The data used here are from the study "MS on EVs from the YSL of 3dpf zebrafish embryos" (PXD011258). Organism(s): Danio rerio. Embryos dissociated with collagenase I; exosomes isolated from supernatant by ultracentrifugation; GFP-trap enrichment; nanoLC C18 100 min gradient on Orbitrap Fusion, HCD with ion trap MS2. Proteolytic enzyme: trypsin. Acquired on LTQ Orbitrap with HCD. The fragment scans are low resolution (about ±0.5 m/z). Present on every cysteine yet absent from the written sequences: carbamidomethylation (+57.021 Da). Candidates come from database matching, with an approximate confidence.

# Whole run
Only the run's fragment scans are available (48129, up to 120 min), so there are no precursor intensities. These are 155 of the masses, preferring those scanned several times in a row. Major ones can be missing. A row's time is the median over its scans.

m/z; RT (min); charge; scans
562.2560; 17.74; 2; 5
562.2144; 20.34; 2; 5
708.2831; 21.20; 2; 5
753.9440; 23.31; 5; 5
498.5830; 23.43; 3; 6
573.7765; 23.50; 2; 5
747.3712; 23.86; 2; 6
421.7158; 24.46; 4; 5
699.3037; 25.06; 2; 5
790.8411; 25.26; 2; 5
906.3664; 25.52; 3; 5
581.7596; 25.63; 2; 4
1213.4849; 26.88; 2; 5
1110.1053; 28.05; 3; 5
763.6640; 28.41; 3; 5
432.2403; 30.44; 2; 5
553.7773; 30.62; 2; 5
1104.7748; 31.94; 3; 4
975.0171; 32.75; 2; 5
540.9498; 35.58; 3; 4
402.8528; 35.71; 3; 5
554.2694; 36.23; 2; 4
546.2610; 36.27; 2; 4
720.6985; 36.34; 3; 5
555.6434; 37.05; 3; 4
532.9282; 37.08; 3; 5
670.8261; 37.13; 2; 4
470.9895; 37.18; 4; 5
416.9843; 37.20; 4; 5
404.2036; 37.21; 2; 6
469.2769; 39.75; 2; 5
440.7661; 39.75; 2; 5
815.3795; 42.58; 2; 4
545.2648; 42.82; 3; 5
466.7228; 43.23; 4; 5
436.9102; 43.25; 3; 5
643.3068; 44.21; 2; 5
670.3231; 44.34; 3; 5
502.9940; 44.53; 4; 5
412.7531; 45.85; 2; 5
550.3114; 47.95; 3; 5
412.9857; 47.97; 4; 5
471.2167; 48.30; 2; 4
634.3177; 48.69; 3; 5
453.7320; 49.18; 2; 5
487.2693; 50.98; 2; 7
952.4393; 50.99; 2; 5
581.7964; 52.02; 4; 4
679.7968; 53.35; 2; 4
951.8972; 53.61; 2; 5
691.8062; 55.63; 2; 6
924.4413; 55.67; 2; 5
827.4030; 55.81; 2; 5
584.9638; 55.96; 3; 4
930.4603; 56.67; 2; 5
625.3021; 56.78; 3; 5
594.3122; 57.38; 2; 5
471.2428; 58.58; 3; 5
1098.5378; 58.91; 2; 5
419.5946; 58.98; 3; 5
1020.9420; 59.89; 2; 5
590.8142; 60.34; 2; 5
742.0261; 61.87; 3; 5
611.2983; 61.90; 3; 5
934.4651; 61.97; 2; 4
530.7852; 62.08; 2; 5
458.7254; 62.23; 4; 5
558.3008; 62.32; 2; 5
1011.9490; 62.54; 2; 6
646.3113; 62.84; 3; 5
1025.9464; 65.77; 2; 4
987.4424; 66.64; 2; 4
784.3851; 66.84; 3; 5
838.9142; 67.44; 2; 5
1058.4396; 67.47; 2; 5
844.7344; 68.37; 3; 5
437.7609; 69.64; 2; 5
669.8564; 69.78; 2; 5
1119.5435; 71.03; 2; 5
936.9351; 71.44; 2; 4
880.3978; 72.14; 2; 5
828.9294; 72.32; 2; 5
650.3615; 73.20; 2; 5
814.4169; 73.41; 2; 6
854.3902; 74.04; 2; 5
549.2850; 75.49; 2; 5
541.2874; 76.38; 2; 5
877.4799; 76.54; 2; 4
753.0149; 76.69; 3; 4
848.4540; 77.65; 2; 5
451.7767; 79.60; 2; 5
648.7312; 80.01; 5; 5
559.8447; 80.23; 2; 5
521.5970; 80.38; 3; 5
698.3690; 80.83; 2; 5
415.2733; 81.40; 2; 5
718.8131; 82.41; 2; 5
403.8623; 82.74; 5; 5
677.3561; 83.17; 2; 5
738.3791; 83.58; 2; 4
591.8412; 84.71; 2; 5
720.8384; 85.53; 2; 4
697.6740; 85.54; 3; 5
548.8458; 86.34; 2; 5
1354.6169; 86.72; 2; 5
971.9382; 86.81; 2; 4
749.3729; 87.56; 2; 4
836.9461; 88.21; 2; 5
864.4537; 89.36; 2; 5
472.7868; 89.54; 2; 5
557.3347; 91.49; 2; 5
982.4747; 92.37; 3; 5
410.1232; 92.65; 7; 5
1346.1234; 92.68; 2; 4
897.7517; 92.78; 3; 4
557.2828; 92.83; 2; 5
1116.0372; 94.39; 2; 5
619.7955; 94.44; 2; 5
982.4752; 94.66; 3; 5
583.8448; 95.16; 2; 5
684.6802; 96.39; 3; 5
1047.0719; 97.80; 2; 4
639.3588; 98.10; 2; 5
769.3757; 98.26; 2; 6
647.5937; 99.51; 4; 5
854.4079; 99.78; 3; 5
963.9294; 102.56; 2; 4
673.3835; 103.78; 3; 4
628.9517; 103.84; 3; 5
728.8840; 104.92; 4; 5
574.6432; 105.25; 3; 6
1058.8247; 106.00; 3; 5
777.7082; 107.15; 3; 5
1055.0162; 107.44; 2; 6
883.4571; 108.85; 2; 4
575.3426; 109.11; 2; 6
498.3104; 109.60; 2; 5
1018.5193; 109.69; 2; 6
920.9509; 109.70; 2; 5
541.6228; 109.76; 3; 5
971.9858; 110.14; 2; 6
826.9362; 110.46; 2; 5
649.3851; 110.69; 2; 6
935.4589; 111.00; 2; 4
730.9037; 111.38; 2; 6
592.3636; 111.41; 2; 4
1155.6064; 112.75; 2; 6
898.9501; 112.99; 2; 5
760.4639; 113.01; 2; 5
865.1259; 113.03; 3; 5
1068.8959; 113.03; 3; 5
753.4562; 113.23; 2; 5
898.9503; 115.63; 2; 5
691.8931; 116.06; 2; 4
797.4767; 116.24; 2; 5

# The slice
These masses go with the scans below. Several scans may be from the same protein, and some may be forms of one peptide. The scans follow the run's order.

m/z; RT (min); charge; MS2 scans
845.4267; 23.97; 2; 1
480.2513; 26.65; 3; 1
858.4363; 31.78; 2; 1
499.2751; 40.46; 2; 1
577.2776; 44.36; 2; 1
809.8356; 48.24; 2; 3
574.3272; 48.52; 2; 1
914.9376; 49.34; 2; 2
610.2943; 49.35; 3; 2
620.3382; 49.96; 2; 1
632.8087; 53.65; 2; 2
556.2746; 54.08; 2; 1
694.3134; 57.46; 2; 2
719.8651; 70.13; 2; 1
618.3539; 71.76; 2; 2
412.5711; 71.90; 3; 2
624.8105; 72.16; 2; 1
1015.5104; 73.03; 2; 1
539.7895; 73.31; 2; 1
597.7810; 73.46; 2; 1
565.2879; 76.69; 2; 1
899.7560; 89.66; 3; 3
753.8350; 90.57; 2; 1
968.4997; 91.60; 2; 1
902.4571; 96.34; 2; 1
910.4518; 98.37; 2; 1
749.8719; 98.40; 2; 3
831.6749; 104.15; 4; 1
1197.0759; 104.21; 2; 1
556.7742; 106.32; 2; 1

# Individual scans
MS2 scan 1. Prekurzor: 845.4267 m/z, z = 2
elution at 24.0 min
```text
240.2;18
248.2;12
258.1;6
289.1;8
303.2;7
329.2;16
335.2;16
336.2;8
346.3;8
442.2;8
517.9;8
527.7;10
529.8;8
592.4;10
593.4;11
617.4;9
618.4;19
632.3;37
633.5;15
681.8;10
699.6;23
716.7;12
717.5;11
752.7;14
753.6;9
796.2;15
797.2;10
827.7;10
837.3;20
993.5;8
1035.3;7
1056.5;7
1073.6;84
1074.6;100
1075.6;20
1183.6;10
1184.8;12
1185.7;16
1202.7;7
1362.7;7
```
Sequence: VSAACQPESKPSISTK (0.99)
Peak labels: 248.2 (y2); 335.2 (y3); 632.3 (y6); 1073.6 (y10); 752.7 (y14(2+)); 258.1 (b3); 329.2 (b4); 617.4 (b6); 529.8 (b10(2+)); 1056.5 (y10-NH3); 1183.6 (y11-H2O); 592.4 (y11-H2O(2+)); 240.2 (b3-H2O); 633.5 (y6 isotope)

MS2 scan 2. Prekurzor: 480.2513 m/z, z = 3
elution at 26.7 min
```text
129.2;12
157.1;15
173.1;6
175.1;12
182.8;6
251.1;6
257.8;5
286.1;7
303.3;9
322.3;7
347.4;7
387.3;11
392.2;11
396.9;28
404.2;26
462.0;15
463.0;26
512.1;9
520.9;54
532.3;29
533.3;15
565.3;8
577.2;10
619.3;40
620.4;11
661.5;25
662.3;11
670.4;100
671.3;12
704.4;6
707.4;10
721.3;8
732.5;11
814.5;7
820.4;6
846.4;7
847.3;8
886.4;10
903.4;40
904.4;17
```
Sequence: VGELHGNLSQTQR (0.99)
Peak labels: 175.1 (y1); 303.3 (y2); 404.2 (y3); 532.3 (y4); 619.3 (y5); 732.5 (y6); 846.4 (y7); 903.4 (y8); 520.9 (y9(2+)); 577.2 (y10(2+)); 670.4 (y12(2+)); 157.1 (b2); 707.4 (b7); 820.4 (b8); 886.4 (y8-NH3); 661.5 (y12-H2O(2+)); 129.2 (a2); 565.3 (a6); 620.4 (y5 isotope); 904.4 (y8 isotope)

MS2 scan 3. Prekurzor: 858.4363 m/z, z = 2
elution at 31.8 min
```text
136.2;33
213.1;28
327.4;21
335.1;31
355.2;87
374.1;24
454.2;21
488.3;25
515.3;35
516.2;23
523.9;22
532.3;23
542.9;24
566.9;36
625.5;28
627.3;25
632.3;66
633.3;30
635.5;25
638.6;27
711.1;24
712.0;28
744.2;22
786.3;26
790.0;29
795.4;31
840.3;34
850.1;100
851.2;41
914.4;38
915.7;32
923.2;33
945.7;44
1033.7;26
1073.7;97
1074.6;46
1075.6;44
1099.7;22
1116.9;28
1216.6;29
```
Against scan 1, the neutral mass is about 26.02 Da heavier. Recurring here: scan 1's y3, y6 and y10. Moved by the same mass, divided by the ion's charge: that scan's b4 to 355.2, b10(2+) to 542.9.
Sequence: (+26.02)-VSAACQPESKPSISTK (0.85)
Peak labels: 335.1 (y3); 632.3 (y6); 1073.7 (y10); 213.1 (b2); 355.2 (b4); 515.3 (b5); 542.9 (b10(2+)); 327.4 (a4); 633.3 (y6 isotope); 1074.6 (y10 isotope)

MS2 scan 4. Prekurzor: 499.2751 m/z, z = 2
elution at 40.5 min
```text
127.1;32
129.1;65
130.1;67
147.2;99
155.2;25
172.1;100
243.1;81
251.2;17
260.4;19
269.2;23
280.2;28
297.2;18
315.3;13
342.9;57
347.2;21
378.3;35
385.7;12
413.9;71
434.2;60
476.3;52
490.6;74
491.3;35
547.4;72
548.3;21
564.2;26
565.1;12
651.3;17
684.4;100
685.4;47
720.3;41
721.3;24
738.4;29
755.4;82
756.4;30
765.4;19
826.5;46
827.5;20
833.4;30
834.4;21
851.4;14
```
Sequence: GNAAHLSSIK (0.99)
Peak labels: 147.2 (y1); 260.4 (y2); 347.2 (y3); 434.2 (y4); 547.4 (y5); 684.4 (y6); 342.9 (y6(2+)); 755.4 (y7); 378.3 (y7(2+)); 826.5 (y8); 413.9 (y8(2+)); 172.1 (b2); 243.1 (b3); 564.2 (b6); 651.3 (b7); 738.4 (b8); 851.4 (b9); 129.1 (y1-H2O); 155.2 (b2-NH3); 297.2 (b4-NH3); 720.3 (b8-H2O); 833.4 (b9-H2O); 490.6 (p-H2O(2+)); 548.3 (y5 isotope); 565.1 (b6 isotope); 685.4 (y6 isotope); 756.4 (y7 isotope); 827.5 (y8 isotope)

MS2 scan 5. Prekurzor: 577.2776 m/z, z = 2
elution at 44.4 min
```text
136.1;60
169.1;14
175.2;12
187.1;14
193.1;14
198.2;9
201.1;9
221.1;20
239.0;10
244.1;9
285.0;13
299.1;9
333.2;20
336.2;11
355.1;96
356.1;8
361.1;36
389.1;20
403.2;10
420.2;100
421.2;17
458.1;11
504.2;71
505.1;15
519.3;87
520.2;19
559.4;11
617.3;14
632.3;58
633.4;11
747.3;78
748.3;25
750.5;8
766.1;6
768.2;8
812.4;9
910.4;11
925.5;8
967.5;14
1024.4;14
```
Sequence: EGGYDLVSGTR (0.99)
Peak labels: 175.2 (y1); 333.2 (y3); 420.2 (y4); 519.3 (y5); 632.3 (y6); 747.3 (y7); 910.4 (y8); 967.5 (y9); 1024.4 (y10); 187.1 (b2); 244.1 (b3); 403.2 (y4-NH3); 169.1 (b2-H2O); 389.1 (b4-H2O); 504.2 (b5-H2O); 617.3 (b6-H2O); 136.1 (imm Y); 421.2 (y4 isotope); 505.1 (b5-H2O isotope); 520.2 (y5 isotope); 633.4 (y6 isotope); 748.3 (y7 isotope)

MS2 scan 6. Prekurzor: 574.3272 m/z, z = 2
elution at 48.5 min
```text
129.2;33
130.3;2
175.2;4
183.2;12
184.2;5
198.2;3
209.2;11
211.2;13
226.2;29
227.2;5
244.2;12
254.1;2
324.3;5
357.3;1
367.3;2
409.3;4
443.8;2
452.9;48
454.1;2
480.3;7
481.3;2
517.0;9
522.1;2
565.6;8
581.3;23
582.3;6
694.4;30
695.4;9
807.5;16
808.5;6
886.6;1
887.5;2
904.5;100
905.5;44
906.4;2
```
Sequence: DKPLLTAYAR (0.99)
Peak labels: 175.2 (y1); 409.3 (y3); 480.3 (y4); 581.3 (y5); 694.4 (y6); 807.5 (y7); 904.5 (y8); 452.9 (y8(2+)); 517.0 (y9(2+)); 244.2 (b2); 886.6 (y8-H2O); 887.5 (y8-NH3); 443.8 (y8-H2O(2+)); 226.2 (b2-H2O); 324.3 (b3-NH3); 565.6 (p-H2O(2+)); 481.3 (y4 isotope); 582.3 (y5 isotope); 695.4 (y6 isotope); 808.5 (y7 isotope); 905.5 (y8 isotope)

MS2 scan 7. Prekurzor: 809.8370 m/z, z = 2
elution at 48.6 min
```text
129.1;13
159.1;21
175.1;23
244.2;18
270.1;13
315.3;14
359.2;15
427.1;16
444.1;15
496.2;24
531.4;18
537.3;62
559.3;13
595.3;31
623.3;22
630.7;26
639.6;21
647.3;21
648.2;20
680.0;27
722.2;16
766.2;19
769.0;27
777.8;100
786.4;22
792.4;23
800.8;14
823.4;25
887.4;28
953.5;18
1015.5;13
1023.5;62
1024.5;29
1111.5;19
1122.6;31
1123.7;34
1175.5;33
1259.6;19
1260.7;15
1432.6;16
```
Sequence: WGAECQTYDVSM(+15.99)R (0.99)
Peak labels: 175.1 (y1); 623.3 (y5); 786.4 (y6); 887.4 (y7); 1015.5 (y8); 1175.5 (y9); 1432.6 (y12); 244.2 (b2); 315.3 (b3); 444.1 (b4); 1111.5 (b9); 800.8 (p-H2O(2+))

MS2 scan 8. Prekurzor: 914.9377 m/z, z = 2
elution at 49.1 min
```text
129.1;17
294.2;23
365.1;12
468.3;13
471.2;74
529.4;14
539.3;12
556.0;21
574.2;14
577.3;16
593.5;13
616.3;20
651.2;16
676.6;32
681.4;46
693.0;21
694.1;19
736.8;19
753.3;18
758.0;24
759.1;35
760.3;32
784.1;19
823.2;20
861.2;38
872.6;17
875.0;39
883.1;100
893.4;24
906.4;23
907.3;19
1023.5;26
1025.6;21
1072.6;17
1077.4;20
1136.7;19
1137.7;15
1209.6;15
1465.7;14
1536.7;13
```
Sequence: TPDNQHLSIACNIAM(+15.99)K (0.99)
Peak labels: 294.2 (y2); 365.1 (y3); 823.2 (y7); 1023.5 (y9); 1136.7 (y10); 556.0 (b5); 893.4 (b8); 1077.4 (b10); 676.6 (b12(2+)); 129.1 (y1-H2O); 574.2 (y5-H2O); 539.3 (b5-NH3 or b10(2+)); 1137.7 (y10 isotope)

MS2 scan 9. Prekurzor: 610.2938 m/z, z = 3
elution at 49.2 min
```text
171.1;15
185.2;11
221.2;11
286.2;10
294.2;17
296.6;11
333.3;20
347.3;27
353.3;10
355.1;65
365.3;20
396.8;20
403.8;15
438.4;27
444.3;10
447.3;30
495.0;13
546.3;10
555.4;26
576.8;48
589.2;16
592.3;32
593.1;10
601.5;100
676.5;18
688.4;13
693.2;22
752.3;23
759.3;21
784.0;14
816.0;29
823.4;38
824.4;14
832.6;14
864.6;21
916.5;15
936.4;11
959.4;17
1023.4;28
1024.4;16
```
The same neutral mass as scan 8, in a different charge state and at about the same time. Recurring here: that scan's b12(2+), y2, y3, y7 and y9.
Sequence: TPDNQHLSIACNIAM(+15.99)K (0.99)
Peak labels: 294.2 (y2); 365.3 (y3); 592.3 (y5); 296.6 (y5(2+)); 752.3 (y6); 823.4 (y7); 936.4 (y8); 1023.4 (y9); 816.0 (y14(2+)); 864.6 (y15(2+)); 576.8 (y15(3+)); 693.2 (b6); 403.8 (b7(2+)); 447.3 (b8(2+)); 676.5 (b12(2+)); 438.4 (b8-H2O(2+)); 759.3 (b14-H2O(2+)); 171.1 (a2); 286.2 (a3); 347.3 (b6(2+) or y3-H2O); 593.1 (y5 isotope); 824.4 (y7 isotope); 1024.4 (y9 isotope)

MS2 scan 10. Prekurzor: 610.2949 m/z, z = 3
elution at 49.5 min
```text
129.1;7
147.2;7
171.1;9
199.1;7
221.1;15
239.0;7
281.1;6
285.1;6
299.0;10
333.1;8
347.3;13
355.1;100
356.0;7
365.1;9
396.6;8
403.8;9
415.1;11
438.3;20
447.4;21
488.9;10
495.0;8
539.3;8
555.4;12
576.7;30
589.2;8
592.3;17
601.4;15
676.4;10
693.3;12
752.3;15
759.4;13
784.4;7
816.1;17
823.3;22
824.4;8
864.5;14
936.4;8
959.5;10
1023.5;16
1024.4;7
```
Same neutral mass as scan 8, at another charge and at about the same time. Recurring here: scan 8's b12(2+), y3, y7 and y9.
Sequence: TPDNQHLSIACNIAM(+15.99)K (0.99)
Peak labels: 147.2 (y1); 365.1 (y3); 592.3 (y5); 752.3 (y6); 823.3 (y7); 936.4 (y8); 1023.5 (y9); 816.1 (y14(2+)); 864.5 (y15(2+)); 576.7 (y15(3+)); 199.1 (b2); 693.3 (b6); 347.3 (b6(2+)); 403.8 (b7(2+)); 447.4 (b8(2+)); 676.4 (b12(2+)); 129.1 (y1-H2O); 438.3 (b8-H2O(2+)); 495.0 (b9-H2O(2+)); 759.4 (b14-H2O(2+)); 171.1 (a2); 824.4 (y7 isotope); 1024.4 (y9 isotope)

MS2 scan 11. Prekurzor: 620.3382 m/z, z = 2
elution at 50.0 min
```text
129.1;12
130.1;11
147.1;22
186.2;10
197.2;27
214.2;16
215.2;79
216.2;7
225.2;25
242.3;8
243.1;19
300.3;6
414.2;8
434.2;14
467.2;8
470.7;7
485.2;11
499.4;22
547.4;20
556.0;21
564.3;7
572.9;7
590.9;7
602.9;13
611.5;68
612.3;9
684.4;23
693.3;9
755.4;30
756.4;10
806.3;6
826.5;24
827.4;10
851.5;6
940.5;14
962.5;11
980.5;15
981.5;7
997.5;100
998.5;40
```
Relative to scan 4, the neutral mass is about 242.13 Da heavier. Shared peaks include scan 4's y1, y4, y5, y6, y7 and y8. Shifted by that mass, divided by the ion's charge: that scan's b2 to 414.2 (b4 here), b3 to 485.2 (b5 here), b6 to 806.3 (b8 here), b8 to 980.5 (b10 here), y7(2+) to 499.4 (y10(2+) here).
Sequence: (+42.01)-SLGNAAHLSSIK (0.85)
Peak labels: 147.1 (y1); 434.2 (y4); 547.4 (y5); 684.4 (y6); 755.4 (y7); 826.5 (y8); 940.5 (y9); 470.7 (y9(2+)); 997.5 (y10); 499.4 (y10(2+)); 556.0 (y11(2+)); 243.1 (b2); 300.3 (b3); 414.2 (b4); 485.2 (b5); 693.3 (b7); 806.3 (b8); 980.5 (b10); 129.1 (y1-H2O); 242.3 (y2-H2O); 225.2 (b2-H2O); 467.2 (b5-H2O); 962.5 (b10-H2O); 215.2 (a2); 611.5 (p-H2O(2+)); 756.4 (y7 isotope); 827.4 (y8 isotope); 981.5 (b10 isotope); 998.5 (y10 isotope)

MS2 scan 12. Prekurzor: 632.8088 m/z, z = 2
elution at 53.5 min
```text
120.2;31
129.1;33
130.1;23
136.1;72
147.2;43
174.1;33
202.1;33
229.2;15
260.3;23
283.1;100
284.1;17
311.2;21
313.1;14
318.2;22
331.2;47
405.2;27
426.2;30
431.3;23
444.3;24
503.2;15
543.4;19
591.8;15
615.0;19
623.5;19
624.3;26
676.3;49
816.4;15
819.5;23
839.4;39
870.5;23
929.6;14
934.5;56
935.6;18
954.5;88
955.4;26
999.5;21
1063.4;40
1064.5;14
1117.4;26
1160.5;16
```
Sequence: NSEDEM(+15.99)VLALK (0.99)
Peak labels: 147.2 (y1); 260.3 (y2); 444.3 (y4); 543.4 (y5); 819.5 (y7); 1063.4 (y9); 202.1 (b2); 129.1 (y1-H2O); 313.1 (b3-H2O); 174.1 (a2); 331.2 (y3 or b3); 934.5 (y8 or b8); 1064.5 (y9 isotope)

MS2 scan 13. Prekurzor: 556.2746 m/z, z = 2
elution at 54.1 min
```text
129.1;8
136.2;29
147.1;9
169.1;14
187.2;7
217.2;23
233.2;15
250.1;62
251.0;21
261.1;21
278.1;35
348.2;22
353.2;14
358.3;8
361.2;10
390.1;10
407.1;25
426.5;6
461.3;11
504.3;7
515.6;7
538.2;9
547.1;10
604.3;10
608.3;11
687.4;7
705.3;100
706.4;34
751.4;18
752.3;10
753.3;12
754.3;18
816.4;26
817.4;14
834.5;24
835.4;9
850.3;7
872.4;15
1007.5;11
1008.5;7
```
Sequence: NYEPFLNSK (0.99)
Peak labels: 147.1 (y1); 348.2 (y3); 461.3 (y4); 608.3 (y5); 705.3 (y6); 353.2 (y6(2+)); 834.5 (y7); 278.1 (b2); 407.1 (b3); 504.3 (b4); 129.1 (y1-H2O); 217.2 (y2-NH3); 687.4 (y6-H2O); 816.4 (y7-H2O); 261.1 (b2-NH3); 390.1 (b3-NH3); 250.1 (a2); 850.3 (a7); 547.1 (p-H2O(2+)); 136.2 (imm Y); 706.4 (y6 isotope); 835.4 (y7 isotope)

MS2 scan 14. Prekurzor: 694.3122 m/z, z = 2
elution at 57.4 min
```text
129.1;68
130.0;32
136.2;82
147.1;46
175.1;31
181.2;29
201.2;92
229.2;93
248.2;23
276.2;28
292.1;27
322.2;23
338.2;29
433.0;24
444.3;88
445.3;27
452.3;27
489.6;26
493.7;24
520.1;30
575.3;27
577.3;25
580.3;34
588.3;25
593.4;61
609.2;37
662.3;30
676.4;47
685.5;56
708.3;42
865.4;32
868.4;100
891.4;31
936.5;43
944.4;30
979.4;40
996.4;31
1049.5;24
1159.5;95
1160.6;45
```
Sequence: VEYQCDGFLEK (0.99)
Peak labels: 147.1 (y1); 276.2 (y2); 593.4 (y5); 708.3 (y6); 868.4 (y7); 996.4 (y8); 1159.5 (y9); 580.3 (y9(2+)); 229.2 (b2); 520.1 (b4); 129.1 (y1-H2O); 575.3 (y5-H2O); 489.6 (y8-H2O(2+)); 662.3 (b5-H2O); 201.2 (a2); 685.5 (p-H2O(2+)); 136.2 (imm Y); 1160.6 (y9 isotope)

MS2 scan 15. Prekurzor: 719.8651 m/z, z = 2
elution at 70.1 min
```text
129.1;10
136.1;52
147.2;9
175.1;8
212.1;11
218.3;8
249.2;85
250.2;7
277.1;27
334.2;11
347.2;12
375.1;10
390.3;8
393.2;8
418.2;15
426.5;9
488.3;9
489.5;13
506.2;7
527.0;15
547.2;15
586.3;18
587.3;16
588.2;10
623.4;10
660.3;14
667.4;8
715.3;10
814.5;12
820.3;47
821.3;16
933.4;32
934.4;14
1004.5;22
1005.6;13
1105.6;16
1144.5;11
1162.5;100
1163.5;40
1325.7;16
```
Sequence: IYGTALCIEAEAK (0.99)
Peak labels: 147.2 (y1); 218.3 (y2); 347.2 (y3); 418.2 (y4); 547.2 (y5); 660.3 (y6); 820.3 (y7); 933.4 (y8); 1004.5 (y9); 1105.6 (y10); 1162.5 (y11); 1325.7 (y12); 277.1 (b2); 334.2 (b3); 506.2 (b5); 129.1 (y1-H2O); 1144.5 (y11-H2O); 488.3 (b5-H2O); 249.2 (a2); 136.1 (imm Y); 821.3 (y7 isotope); 934.4 (y8 isotope); 1005.6 (y9 isotope); 1163.5 (y11 isotope)

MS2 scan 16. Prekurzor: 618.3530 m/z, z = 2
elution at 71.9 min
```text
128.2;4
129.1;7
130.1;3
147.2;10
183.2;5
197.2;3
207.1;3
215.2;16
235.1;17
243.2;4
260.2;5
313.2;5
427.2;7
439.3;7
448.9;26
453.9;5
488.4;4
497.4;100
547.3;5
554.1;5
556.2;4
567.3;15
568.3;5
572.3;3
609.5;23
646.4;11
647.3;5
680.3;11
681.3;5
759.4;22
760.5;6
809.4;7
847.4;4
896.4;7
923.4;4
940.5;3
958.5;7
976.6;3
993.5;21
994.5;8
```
Sequence: ELPHLVESALK (0.99)
Peak labels: 147.2 (y1); 260.2 (y2); 547.3 (y5); 646.4 (y6); 759.4 (y7); 896.4 (y8); 448.9 (y8(2+)); 993.5 (y9); 497.4 (y9(2+)); 554.1 (y10(2+)); 129.1 (y1-H2O); 313.2 (y3-H2O); 572.3 (b5-H2O); 958.5 (b9-H2O); 215.2 (a2); 609.5 (p-H2O(2+)); 647.3 (y6 isotope); 760.5 (y7 isotope); 994.5 (y9 isotope)

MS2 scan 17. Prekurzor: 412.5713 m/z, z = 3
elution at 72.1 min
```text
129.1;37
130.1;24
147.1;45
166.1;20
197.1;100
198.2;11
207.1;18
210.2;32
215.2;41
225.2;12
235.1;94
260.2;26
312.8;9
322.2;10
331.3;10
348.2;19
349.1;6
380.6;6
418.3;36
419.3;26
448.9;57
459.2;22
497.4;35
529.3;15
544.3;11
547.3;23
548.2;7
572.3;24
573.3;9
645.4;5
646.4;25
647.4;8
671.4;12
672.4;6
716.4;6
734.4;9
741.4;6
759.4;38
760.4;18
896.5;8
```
Same neutral mass as scan 16, at another charge and at about the same time. Shared peaks include that scan's y1, y2, y5, y6, y7, y8, y8(2+) and y9(2+).
Sequence: ELPHLVESALK (0.99)
Peak labels: 147.1 (y1); 260.2 (y2); 331.3 (y3); 166.1 (y3(2+)); 418.3 (y4); 547.3 (y5); 646.4 (y6); 759.4 (y7); 380.6 (y7(2+)); 896.5 (y8); 448.9 (y8(2+)); 497.4 (y9(2+)); 129.1 (y1-H2O); 529.3 (y5-H2O); 741.4 (y7-H2O); 225.2 (b2-H2O); 322.2 (b3-H2O); 459.2 (b4-H2O); 572.3 (b5-H2O); 671.4 (b6-H2O); 215.2 (a2); 548.2 (y5 isotope); 573.3 (b5-H2O isotope); 647.4 (y6 isotope); 672.4 (b6-H2O isotope); 760.4 (y7 isotope)

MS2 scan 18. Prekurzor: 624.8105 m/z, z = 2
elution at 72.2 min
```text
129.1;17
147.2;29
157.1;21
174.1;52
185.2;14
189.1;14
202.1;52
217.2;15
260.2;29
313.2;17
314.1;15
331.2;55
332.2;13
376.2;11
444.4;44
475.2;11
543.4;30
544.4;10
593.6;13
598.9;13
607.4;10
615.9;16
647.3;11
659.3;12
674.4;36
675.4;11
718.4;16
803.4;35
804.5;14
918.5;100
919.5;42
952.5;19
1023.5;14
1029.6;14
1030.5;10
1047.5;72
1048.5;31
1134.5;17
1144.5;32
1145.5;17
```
Compared with scan 12, the neutral mass is about 16.00 Da lighter. Recurring here: that scan's b2, y1, y2, y4 and y5. Shifted by that mass: that scan's y7 to 803.4, y9 to 1047.5.
Sequence: NSEDEMVLALK (0.99)
Peak labels: 147.2 (y1); 260.2 (y2); 331.2 (y3); 444.4 (y4); 543.4 (y5); 674.4 (y6); 803.4 (y7); 918.5 (y8); 1047.5 (y9); 1134.5 (y10); 202.1 (b2); 129.1 (y1-H2O); 1029.6 (y9-H2O); 185.2 (b2-NH3); 313.2 (b3-H2O); 174.1 (a2); 615.9 (p-H2O(2+)); 544.4 (y5 isotope); 675.4 (y6 isotope); 804.5 (y7 isotope); 919.5 (y8 isotope); 1048.5 (y9 isotope)

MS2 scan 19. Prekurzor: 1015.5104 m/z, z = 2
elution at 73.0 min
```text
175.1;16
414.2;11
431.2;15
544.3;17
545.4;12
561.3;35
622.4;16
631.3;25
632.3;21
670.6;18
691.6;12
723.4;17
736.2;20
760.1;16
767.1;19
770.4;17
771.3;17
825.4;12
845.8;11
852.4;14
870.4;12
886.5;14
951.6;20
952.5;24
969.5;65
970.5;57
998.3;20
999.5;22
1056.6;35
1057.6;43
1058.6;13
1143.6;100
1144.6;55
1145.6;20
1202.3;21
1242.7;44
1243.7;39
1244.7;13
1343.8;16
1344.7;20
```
Sequence: ETIDNNTVSSPLQSLQQR (0.99)
Peak labels: 175.1 (y1); 431.2 (y3); 544.3 (y4); 631.3 (y5); 969.5 (y8); 1056.6 (y9); 1143.6 (y10); 1242.7 (y11); 1343.8 (y12); 414.2 (y3-NH3); 951.6 (y8-H2O); 952.5 (y8-NH3); 770.4 (b7-H2O); 771.3 (b7-NH3); 870.4 (b8-NH3); 1144.6 (y10 isotope); 1243.7 (y11 isotope)

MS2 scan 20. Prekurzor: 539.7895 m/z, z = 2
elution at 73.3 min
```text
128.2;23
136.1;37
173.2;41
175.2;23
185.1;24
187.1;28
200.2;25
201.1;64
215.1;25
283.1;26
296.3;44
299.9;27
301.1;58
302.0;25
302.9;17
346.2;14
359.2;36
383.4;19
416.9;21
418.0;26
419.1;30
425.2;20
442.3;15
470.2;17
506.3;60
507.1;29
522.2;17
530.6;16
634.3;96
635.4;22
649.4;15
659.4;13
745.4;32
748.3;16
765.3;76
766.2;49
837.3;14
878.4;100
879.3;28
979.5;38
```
Sequence: VTLMQFPSR (0.99)
Peak labels: 175.2 (y1); 359.2 (y3); 506.3 (y4); 634.3 (y5); 765.3 (y6); 383.4 (y6(2+)); 878.4 (y7); 979.5 (y8); 201.1 (b2); 748.3 (y6-NH3); 296.3 (b3-H2O); 173.2 (a2); 530.6 (p-H2O(2+)); 635.4 (y5 isotope); 766.2 (y6 isotope); 879.3 (y7 isotope)

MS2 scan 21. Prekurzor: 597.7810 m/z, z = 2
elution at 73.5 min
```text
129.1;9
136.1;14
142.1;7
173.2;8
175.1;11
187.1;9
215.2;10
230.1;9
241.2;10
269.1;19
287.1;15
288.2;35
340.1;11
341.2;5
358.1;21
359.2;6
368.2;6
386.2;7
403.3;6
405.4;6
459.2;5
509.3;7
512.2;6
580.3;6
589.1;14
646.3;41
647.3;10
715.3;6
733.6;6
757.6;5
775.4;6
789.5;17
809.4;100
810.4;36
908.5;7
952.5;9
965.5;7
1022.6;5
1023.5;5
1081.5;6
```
Sequence: GDGGVYGWDLR (0.99)
Peak labels: 175.1 (y1); 288.2 (y2); 403.3 (y3); 646.3 (y5); 809.4 (y6); 405.4 (y6(2+)); 908.5 (y7); 965.5 (y8); 1022.6 (y9); 173.2 (b2); 230.1 (b3); 287.1 (b4); 269.1 (b4-H2O); 368.2 (b5-H2O); 358.1 (a5); 589.1 (p-H2O(2+)); 136.1 (imm Y); 647.3 (y5 isotope); 810.4 (y6 isotope)

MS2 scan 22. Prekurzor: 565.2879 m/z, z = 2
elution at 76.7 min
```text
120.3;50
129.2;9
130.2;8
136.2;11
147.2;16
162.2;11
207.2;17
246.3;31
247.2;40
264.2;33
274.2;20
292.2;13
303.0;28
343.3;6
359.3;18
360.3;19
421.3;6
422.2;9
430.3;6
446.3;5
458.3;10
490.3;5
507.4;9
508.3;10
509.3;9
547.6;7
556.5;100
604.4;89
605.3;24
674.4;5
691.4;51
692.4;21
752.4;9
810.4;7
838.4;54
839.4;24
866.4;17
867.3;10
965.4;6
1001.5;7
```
Sequence: QYFSPFNVK (0.99)
Peak labels: 147.2 (y1); 246.3 (y2); 360.3 (y3); 507.4 (y4); 604.4 (y5); 303.0 (y5(2+)); 691.4 (y6); 838.4 (y7); 1001.5 (y8); 292.2 (b2); 129.2 (y1-H2O); 343.3 (y3-NH3); 490.3 (y4-NH3); 674.4 (y6-NH3); 274.2 (b2-H2O); 421.3 (b3-H2O); 422.2 (b3-NH3); 508.3 (b4-H2O); 752.4 (b6-H2O); 866.4 (b7-H2O); 965.4 (b8-H2O); 264.2 (a2); 556.5 (p-H2O(2+)); 120.3 (imm F); 136.2 (imm Y); 692.4 (y6 isotope); 839.4 (y7 isotope); 867.3 (b7-H2O isotope)

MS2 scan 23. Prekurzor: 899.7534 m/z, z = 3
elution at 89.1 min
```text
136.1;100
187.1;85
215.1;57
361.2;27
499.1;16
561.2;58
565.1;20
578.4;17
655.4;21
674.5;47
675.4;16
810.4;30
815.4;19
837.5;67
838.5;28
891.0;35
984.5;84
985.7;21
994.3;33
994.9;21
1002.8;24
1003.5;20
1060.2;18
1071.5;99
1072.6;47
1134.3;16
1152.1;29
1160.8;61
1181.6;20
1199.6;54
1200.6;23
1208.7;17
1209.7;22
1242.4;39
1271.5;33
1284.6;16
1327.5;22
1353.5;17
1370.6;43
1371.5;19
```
Sequence: DVYSNNPNHDDVQQSFYLAETLK (0.99)
Peak labels: 361.2 (y3); 561.2 (y5); 674.5 (y6); 837.5 (y7); 984.5 (y8); 1071.5 (y9); 1199.6 (y10); 1002.8 (y17(2+)); 1160.8 (y20(2+)); 1242.4 (y21(2+)); 215.1 (b2); 1271.5 (b11); 1370.6 (b12); 1181.6 (y10-H2O); 655.4 (y11-H2O(2+)); 1353.5 (b12-NH3); 187.1 (a2); 1060.2 (y18(2+) or b18-H2O(2+)); 136.1 (imm Y); 675.4 (y6 isotope); 838.5 (y7 isotope); 985.7 (y8 isotope); 1072.6 (y9 isotope); 1200.6 (y10 isotope); 1371.5 (b12 isotope)

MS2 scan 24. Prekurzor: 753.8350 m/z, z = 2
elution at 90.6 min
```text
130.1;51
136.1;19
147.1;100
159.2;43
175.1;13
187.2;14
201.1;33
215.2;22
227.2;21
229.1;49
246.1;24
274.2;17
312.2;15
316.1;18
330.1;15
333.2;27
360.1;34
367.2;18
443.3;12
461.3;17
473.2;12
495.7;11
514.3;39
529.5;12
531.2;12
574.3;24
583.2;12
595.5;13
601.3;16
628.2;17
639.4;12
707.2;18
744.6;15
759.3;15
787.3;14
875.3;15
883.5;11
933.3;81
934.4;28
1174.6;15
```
Sequence: ITPMMPETGESWQ (0.99)
Peak labels: 147.1 (y1); 333.2 (y2); 707.2 (y6); 933.3 (y8); 215.2 (b2); 312.2 (b3); 443.3 (b4); 574.3 (b5); 1174.6 (b11); 130.1 (y1-NH3); 316.1 (y2-NH3); 531.2 (y4-H2O); 883.5 (b8-H2O); 187.2 (a2); 159.2 (imm W); 934.4 (y8 isotope)

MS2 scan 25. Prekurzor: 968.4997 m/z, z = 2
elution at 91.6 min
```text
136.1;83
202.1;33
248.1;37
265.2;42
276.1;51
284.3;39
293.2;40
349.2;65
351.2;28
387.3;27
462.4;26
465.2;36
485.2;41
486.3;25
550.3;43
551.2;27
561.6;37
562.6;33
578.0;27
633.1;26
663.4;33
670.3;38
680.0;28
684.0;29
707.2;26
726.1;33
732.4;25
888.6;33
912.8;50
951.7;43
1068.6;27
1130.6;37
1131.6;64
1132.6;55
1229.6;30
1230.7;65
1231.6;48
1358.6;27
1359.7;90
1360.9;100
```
Sequence: YEDGIEVNQDIVVITTK (0.99)
Peak labels: 248.1 (y2); 349.2 (y3); 462.4 (y4); 561.6 (y5); 888.6 (y8); 1130.6 (y10); 1229.6 (y11); 680.0 (y12(2+)); 293.2 (b2); 465.2 (b4); 707.2 (b6); 1358.6 (b12-NH3); 265.2 (a2); 550.3 (a5)

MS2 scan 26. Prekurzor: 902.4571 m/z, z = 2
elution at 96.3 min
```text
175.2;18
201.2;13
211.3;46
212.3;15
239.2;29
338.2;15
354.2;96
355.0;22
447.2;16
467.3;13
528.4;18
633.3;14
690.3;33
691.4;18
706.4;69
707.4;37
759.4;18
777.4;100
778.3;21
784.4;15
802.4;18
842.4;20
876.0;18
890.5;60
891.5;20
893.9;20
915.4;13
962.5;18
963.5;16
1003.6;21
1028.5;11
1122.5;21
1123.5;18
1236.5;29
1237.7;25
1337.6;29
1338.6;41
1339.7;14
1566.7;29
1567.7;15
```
Sequence: (+26.02)-IVDITNCQQPASLYR (0.85)
Peak labels: 175.2 (y1); 338.2 (y2); 706.4 (y6); 962.5 (y8); 1122.5 (y9); 1236.5 (y10); 1337.6 (y11); 239.2 (b2); 354.2 (b3); 467.3 (b4); 842.4 (b7); 211.3 (a2); 355.0 (b3 isotope); 707.4 (y6 isotope); 1123.5 (y9 isotope); 1237.7 (y10 isotope)

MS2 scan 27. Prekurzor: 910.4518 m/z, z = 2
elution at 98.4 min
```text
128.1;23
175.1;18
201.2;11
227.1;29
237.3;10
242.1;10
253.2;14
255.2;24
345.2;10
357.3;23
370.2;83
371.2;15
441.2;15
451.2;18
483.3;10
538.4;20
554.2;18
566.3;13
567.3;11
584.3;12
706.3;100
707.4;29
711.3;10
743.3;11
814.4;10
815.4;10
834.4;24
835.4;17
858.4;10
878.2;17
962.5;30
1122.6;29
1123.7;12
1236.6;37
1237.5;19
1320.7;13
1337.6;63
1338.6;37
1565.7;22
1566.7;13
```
Against scan 26, the neutral mass is about 15.99 Da heavier. The peaks in common include scan 26's y1, y6, y8, y9, y10 and y11. Moved by the same mass: that scan's b2 to 255.2, b3 to 370.2, b4 to 483.3, b7 to 858.4.
Sequence: (+42.01)-IVDITNCQQPASLYR (0.75)
Peak labels: 175.1 (y1); 451.2 (y3); 538.4 (y4); 706.3 (y6); 834.4 (y7); 962.5 (y8); 1122.6 (y9); 1236.6 (y10); 1337.6 (y11); 1565.7 (y13); 255.2 (b2); 370.2 (b3); 483.3 (b4); 584.3 (b5); 858.4 (b7); 1320.7 (y11-NH3); 566.3 (b5-H2O); 128.1 (a1); 227.1 (a2); 371.2 (b3 isotope); 707.4 (y6 isotope); 1123.7 (y9 isotope); 1237.5 (y10 isotope); 1338.6 (y11 isotope); 1566.7 (y13 isotope)

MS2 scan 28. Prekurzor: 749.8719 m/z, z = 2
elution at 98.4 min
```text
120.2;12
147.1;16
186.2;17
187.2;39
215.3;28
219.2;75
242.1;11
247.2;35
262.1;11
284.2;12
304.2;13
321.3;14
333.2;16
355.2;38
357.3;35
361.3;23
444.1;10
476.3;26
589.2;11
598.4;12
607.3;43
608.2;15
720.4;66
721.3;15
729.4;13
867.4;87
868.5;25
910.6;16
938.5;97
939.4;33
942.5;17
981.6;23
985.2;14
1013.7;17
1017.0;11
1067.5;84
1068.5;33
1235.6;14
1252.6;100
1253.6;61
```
Sequence: VFGQEAFLMDVSR (0.99)
Peak labels: 262.1 (y2); 361.3 (y3); 476.3 (y4); 607.3 (y5); 720.4 (y6); 867.4 (y7); 938.5 (y8); 1067.5 (y9); 598.4 (y10(2+)); 1252.6 (y11); 247.2 (b2); 304.2 (b3); 1235.6 (y11-NH3); 219.2 (a2); 589.2 (y5-H2O or y10-H2O(2+)); 120.2 (imm F); 608.2 (y5 isotope); 721.3 (y6 isotope); 868.5 (y7 isotope); 939.4 (y8 isotope); 1068.5 (y9 isotope); 1253.6 (y11 isotope)

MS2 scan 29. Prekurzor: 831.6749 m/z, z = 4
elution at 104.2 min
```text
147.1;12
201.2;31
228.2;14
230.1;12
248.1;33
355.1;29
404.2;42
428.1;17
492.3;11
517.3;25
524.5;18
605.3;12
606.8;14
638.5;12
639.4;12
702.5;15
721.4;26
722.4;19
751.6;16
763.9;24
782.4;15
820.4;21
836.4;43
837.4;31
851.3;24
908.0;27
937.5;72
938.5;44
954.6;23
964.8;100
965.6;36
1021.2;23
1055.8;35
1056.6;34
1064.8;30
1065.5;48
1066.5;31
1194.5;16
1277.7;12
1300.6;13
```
Sequence: AEINPPPKEHLGELLSSDISMQTDGFIGVTK (0.99)
Peak labels: 147.1 (y1); 248.1 (y2); 404.2 (y4); 517.3 (y5); 721.4 (y7); 836.4 (y8); 937.5 (y9); 1065.5 (y10); 201.2 (b2); 428.1 (b4); 964.8 (b18(2+)); 1064.8 (b20(2+)); 1194.5 (b22(2+)); 230.1 (y2-H2O); 1055.8 (b20-H2O(2+)); 1021.2 (y19(2+) or b19(2+)); 938.5 (y9 isotope); 1066.5 (y10 isotope)

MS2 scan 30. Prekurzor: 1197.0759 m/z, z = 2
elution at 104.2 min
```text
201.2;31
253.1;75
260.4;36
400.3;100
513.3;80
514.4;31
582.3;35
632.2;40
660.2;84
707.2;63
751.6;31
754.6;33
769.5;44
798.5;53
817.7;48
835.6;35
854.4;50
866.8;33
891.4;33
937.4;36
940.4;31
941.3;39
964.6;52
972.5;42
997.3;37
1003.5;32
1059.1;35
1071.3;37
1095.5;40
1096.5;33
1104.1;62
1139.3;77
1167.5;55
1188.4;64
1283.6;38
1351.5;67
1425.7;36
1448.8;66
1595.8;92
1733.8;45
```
Sequence: DHFLFHGINTDLFQCGTELK isolated at M+1 (0.99)
Peak labels: 260.4 (y2); 707.2 (y6); 835.6 (y7); 1095.5 (y9); 1425.7 (y12); 1595.8 (y14); 798.5 (y14(2+)); 866.8 (y15(2+)); 940.4 (y16(2+)); 997.3 (y17(2+)); 1139.3 (y19(2+)); 253.1 (b2); 400.3 (b3); 513.3 (b4); 660.2 (b5); 854.4 (b7); 514.4 (b4 isotope); 1096.5 (y9 isotope)

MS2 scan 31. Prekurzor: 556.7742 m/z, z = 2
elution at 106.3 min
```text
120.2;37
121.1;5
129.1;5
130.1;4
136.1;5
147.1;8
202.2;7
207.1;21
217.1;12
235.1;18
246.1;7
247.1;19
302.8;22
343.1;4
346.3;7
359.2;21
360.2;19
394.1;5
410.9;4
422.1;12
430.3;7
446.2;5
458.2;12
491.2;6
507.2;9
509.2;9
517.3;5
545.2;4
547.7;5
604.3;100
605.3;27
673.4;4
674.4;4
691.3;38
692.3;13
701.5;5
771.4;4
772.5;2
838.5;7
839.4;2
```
Compared with scan 22, the neutral mass is about 17.03 Da lighter. Recurring here: scan 22's y1, y2, y3, y4, y5, y5(2+), y6 and y7.
Sequence: (-17.03)-QYFSPFNVK (0.99)
Peak labels: 147.1 (y1); 246.1 (y2); 360.2 (y3); 507.2 (y4); 604.3 (y5); 302.8 (y5(2+)); 691.3 (y6); 346.3 (y6(2+)); 838.5 (y7); 422.1 (b3); 509.2 (b4); 129.1 (y1-H2O); 343.1 (y3-NH3); 673.4 (y6-H2O); 491.2 (b4-H2O); 247.1 (a2); 394.1 (a3); 547.7 (p-H2O(2+)); 120.2 (imm F); 136.1 (imm Y); 605.3 (y5 isotope); 692.3 (y6 isotope)

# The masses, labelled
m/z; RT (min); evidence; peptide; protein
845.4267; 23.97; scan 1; VSAACQPESKPSISTK; vtg3
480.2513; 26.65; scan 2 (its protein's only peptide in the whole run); VGELHGNLSQTQR; ddx27 (rests on one peptide)
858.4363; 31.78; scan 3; (+26.02)-VSAACQPESKPSISTK; vtg3
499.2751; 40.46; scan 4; GNAAHLSSIK; vtg3
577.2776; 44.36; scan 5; EGGYDLVSGTR; dpm1
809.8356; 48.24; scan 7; WGAECQTYDVSM(+15.99)R; vtg3
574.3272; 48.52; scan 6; DKPLLTAYAR; vtg3
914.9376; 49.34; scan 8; TPDNQHLSIACNIAM(+15.99)K; vtg3
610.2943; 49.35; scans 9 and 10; TPDNQHLSIACNIAM(+15.99)K; vtg3
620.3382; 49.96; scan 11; (+42.01)-SLGNAAHLSSIK; vtg3
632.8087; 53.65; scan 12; NSEDEM(+15.99)VLALK; vtg3
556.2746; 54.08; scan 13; NYEPFLNSK; vtg3
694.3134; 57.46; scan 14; VEYQCDGFLEK; myo5aa
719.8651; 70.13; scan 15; IYGTALCIEAEAK; vtg3
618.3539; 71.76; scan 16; ELPHLVESALK; vtg3
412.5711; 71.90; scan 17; ELPHLVESALK; vtg3
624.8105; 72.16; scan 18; NSEDEMVLALK; vtg3
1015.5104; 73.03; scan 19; ETIDNNTVSSPLQSLQQR; eif3ea (or a close relative)
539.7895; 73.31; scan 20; VTLMQFPSR; eif3ba
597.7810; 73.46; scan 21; GDGGVYGWDLR; dpm1
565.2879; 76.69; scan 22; QYFSPFNVK; vtg3
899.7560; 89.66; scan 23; DVYSNNPNHDDVQQSFYLAETLK; man1a1
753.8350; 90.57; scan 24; ITPMMPETGESWQ; vtg3
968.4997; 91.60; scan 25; YEDGIEVNQDIVVITTK; dkc1
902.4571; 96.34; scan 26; (+26.02)-IVDITNCQQPASLYR; vtg3
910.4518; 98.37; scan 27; (+42.01)-IVDITNCQQPASLYR (uncertain); vtg3, if the peptide is right
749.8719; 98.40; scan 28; VFGQEAFLMDVSR; vtg3
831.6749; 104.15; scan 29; AEINPPPKEHLGELLSSDISMQTDGFIGVTK; vtg3
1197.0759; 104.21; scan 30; DHFLFHGINTDLFQCGTELK isolated at M+1; vtg3
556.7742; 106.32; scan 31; (-17.03)-QYFSPFNVK; vtg3

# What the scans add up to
- Scans 1, 3, 4, 6, 7, 8, 9, 10, 11, 12, 13, 15, 16, 17, 18, 22, 24, 26, 28, 29, 30 and 31: 16 peptides of Vitellogenin 3, phosvitinless isoform X1 (vtg3, A0AC58GPD5). These scans cover residues 31-39, 55-65, 194-208, 254-262, 484-506, 611-626, 734-756, 830-880, 937-949, 979-991 and 1149-1177 of its 1265 residues. Scan 27 may belong here too.
- Scans 5 and 21: 2 peptides of Dolichol-phosphate mannosyltransferase subunit 1 (dpm1, Q6DEJ9). These scans cover residues 127-137 and 140-150 of its 250 residues.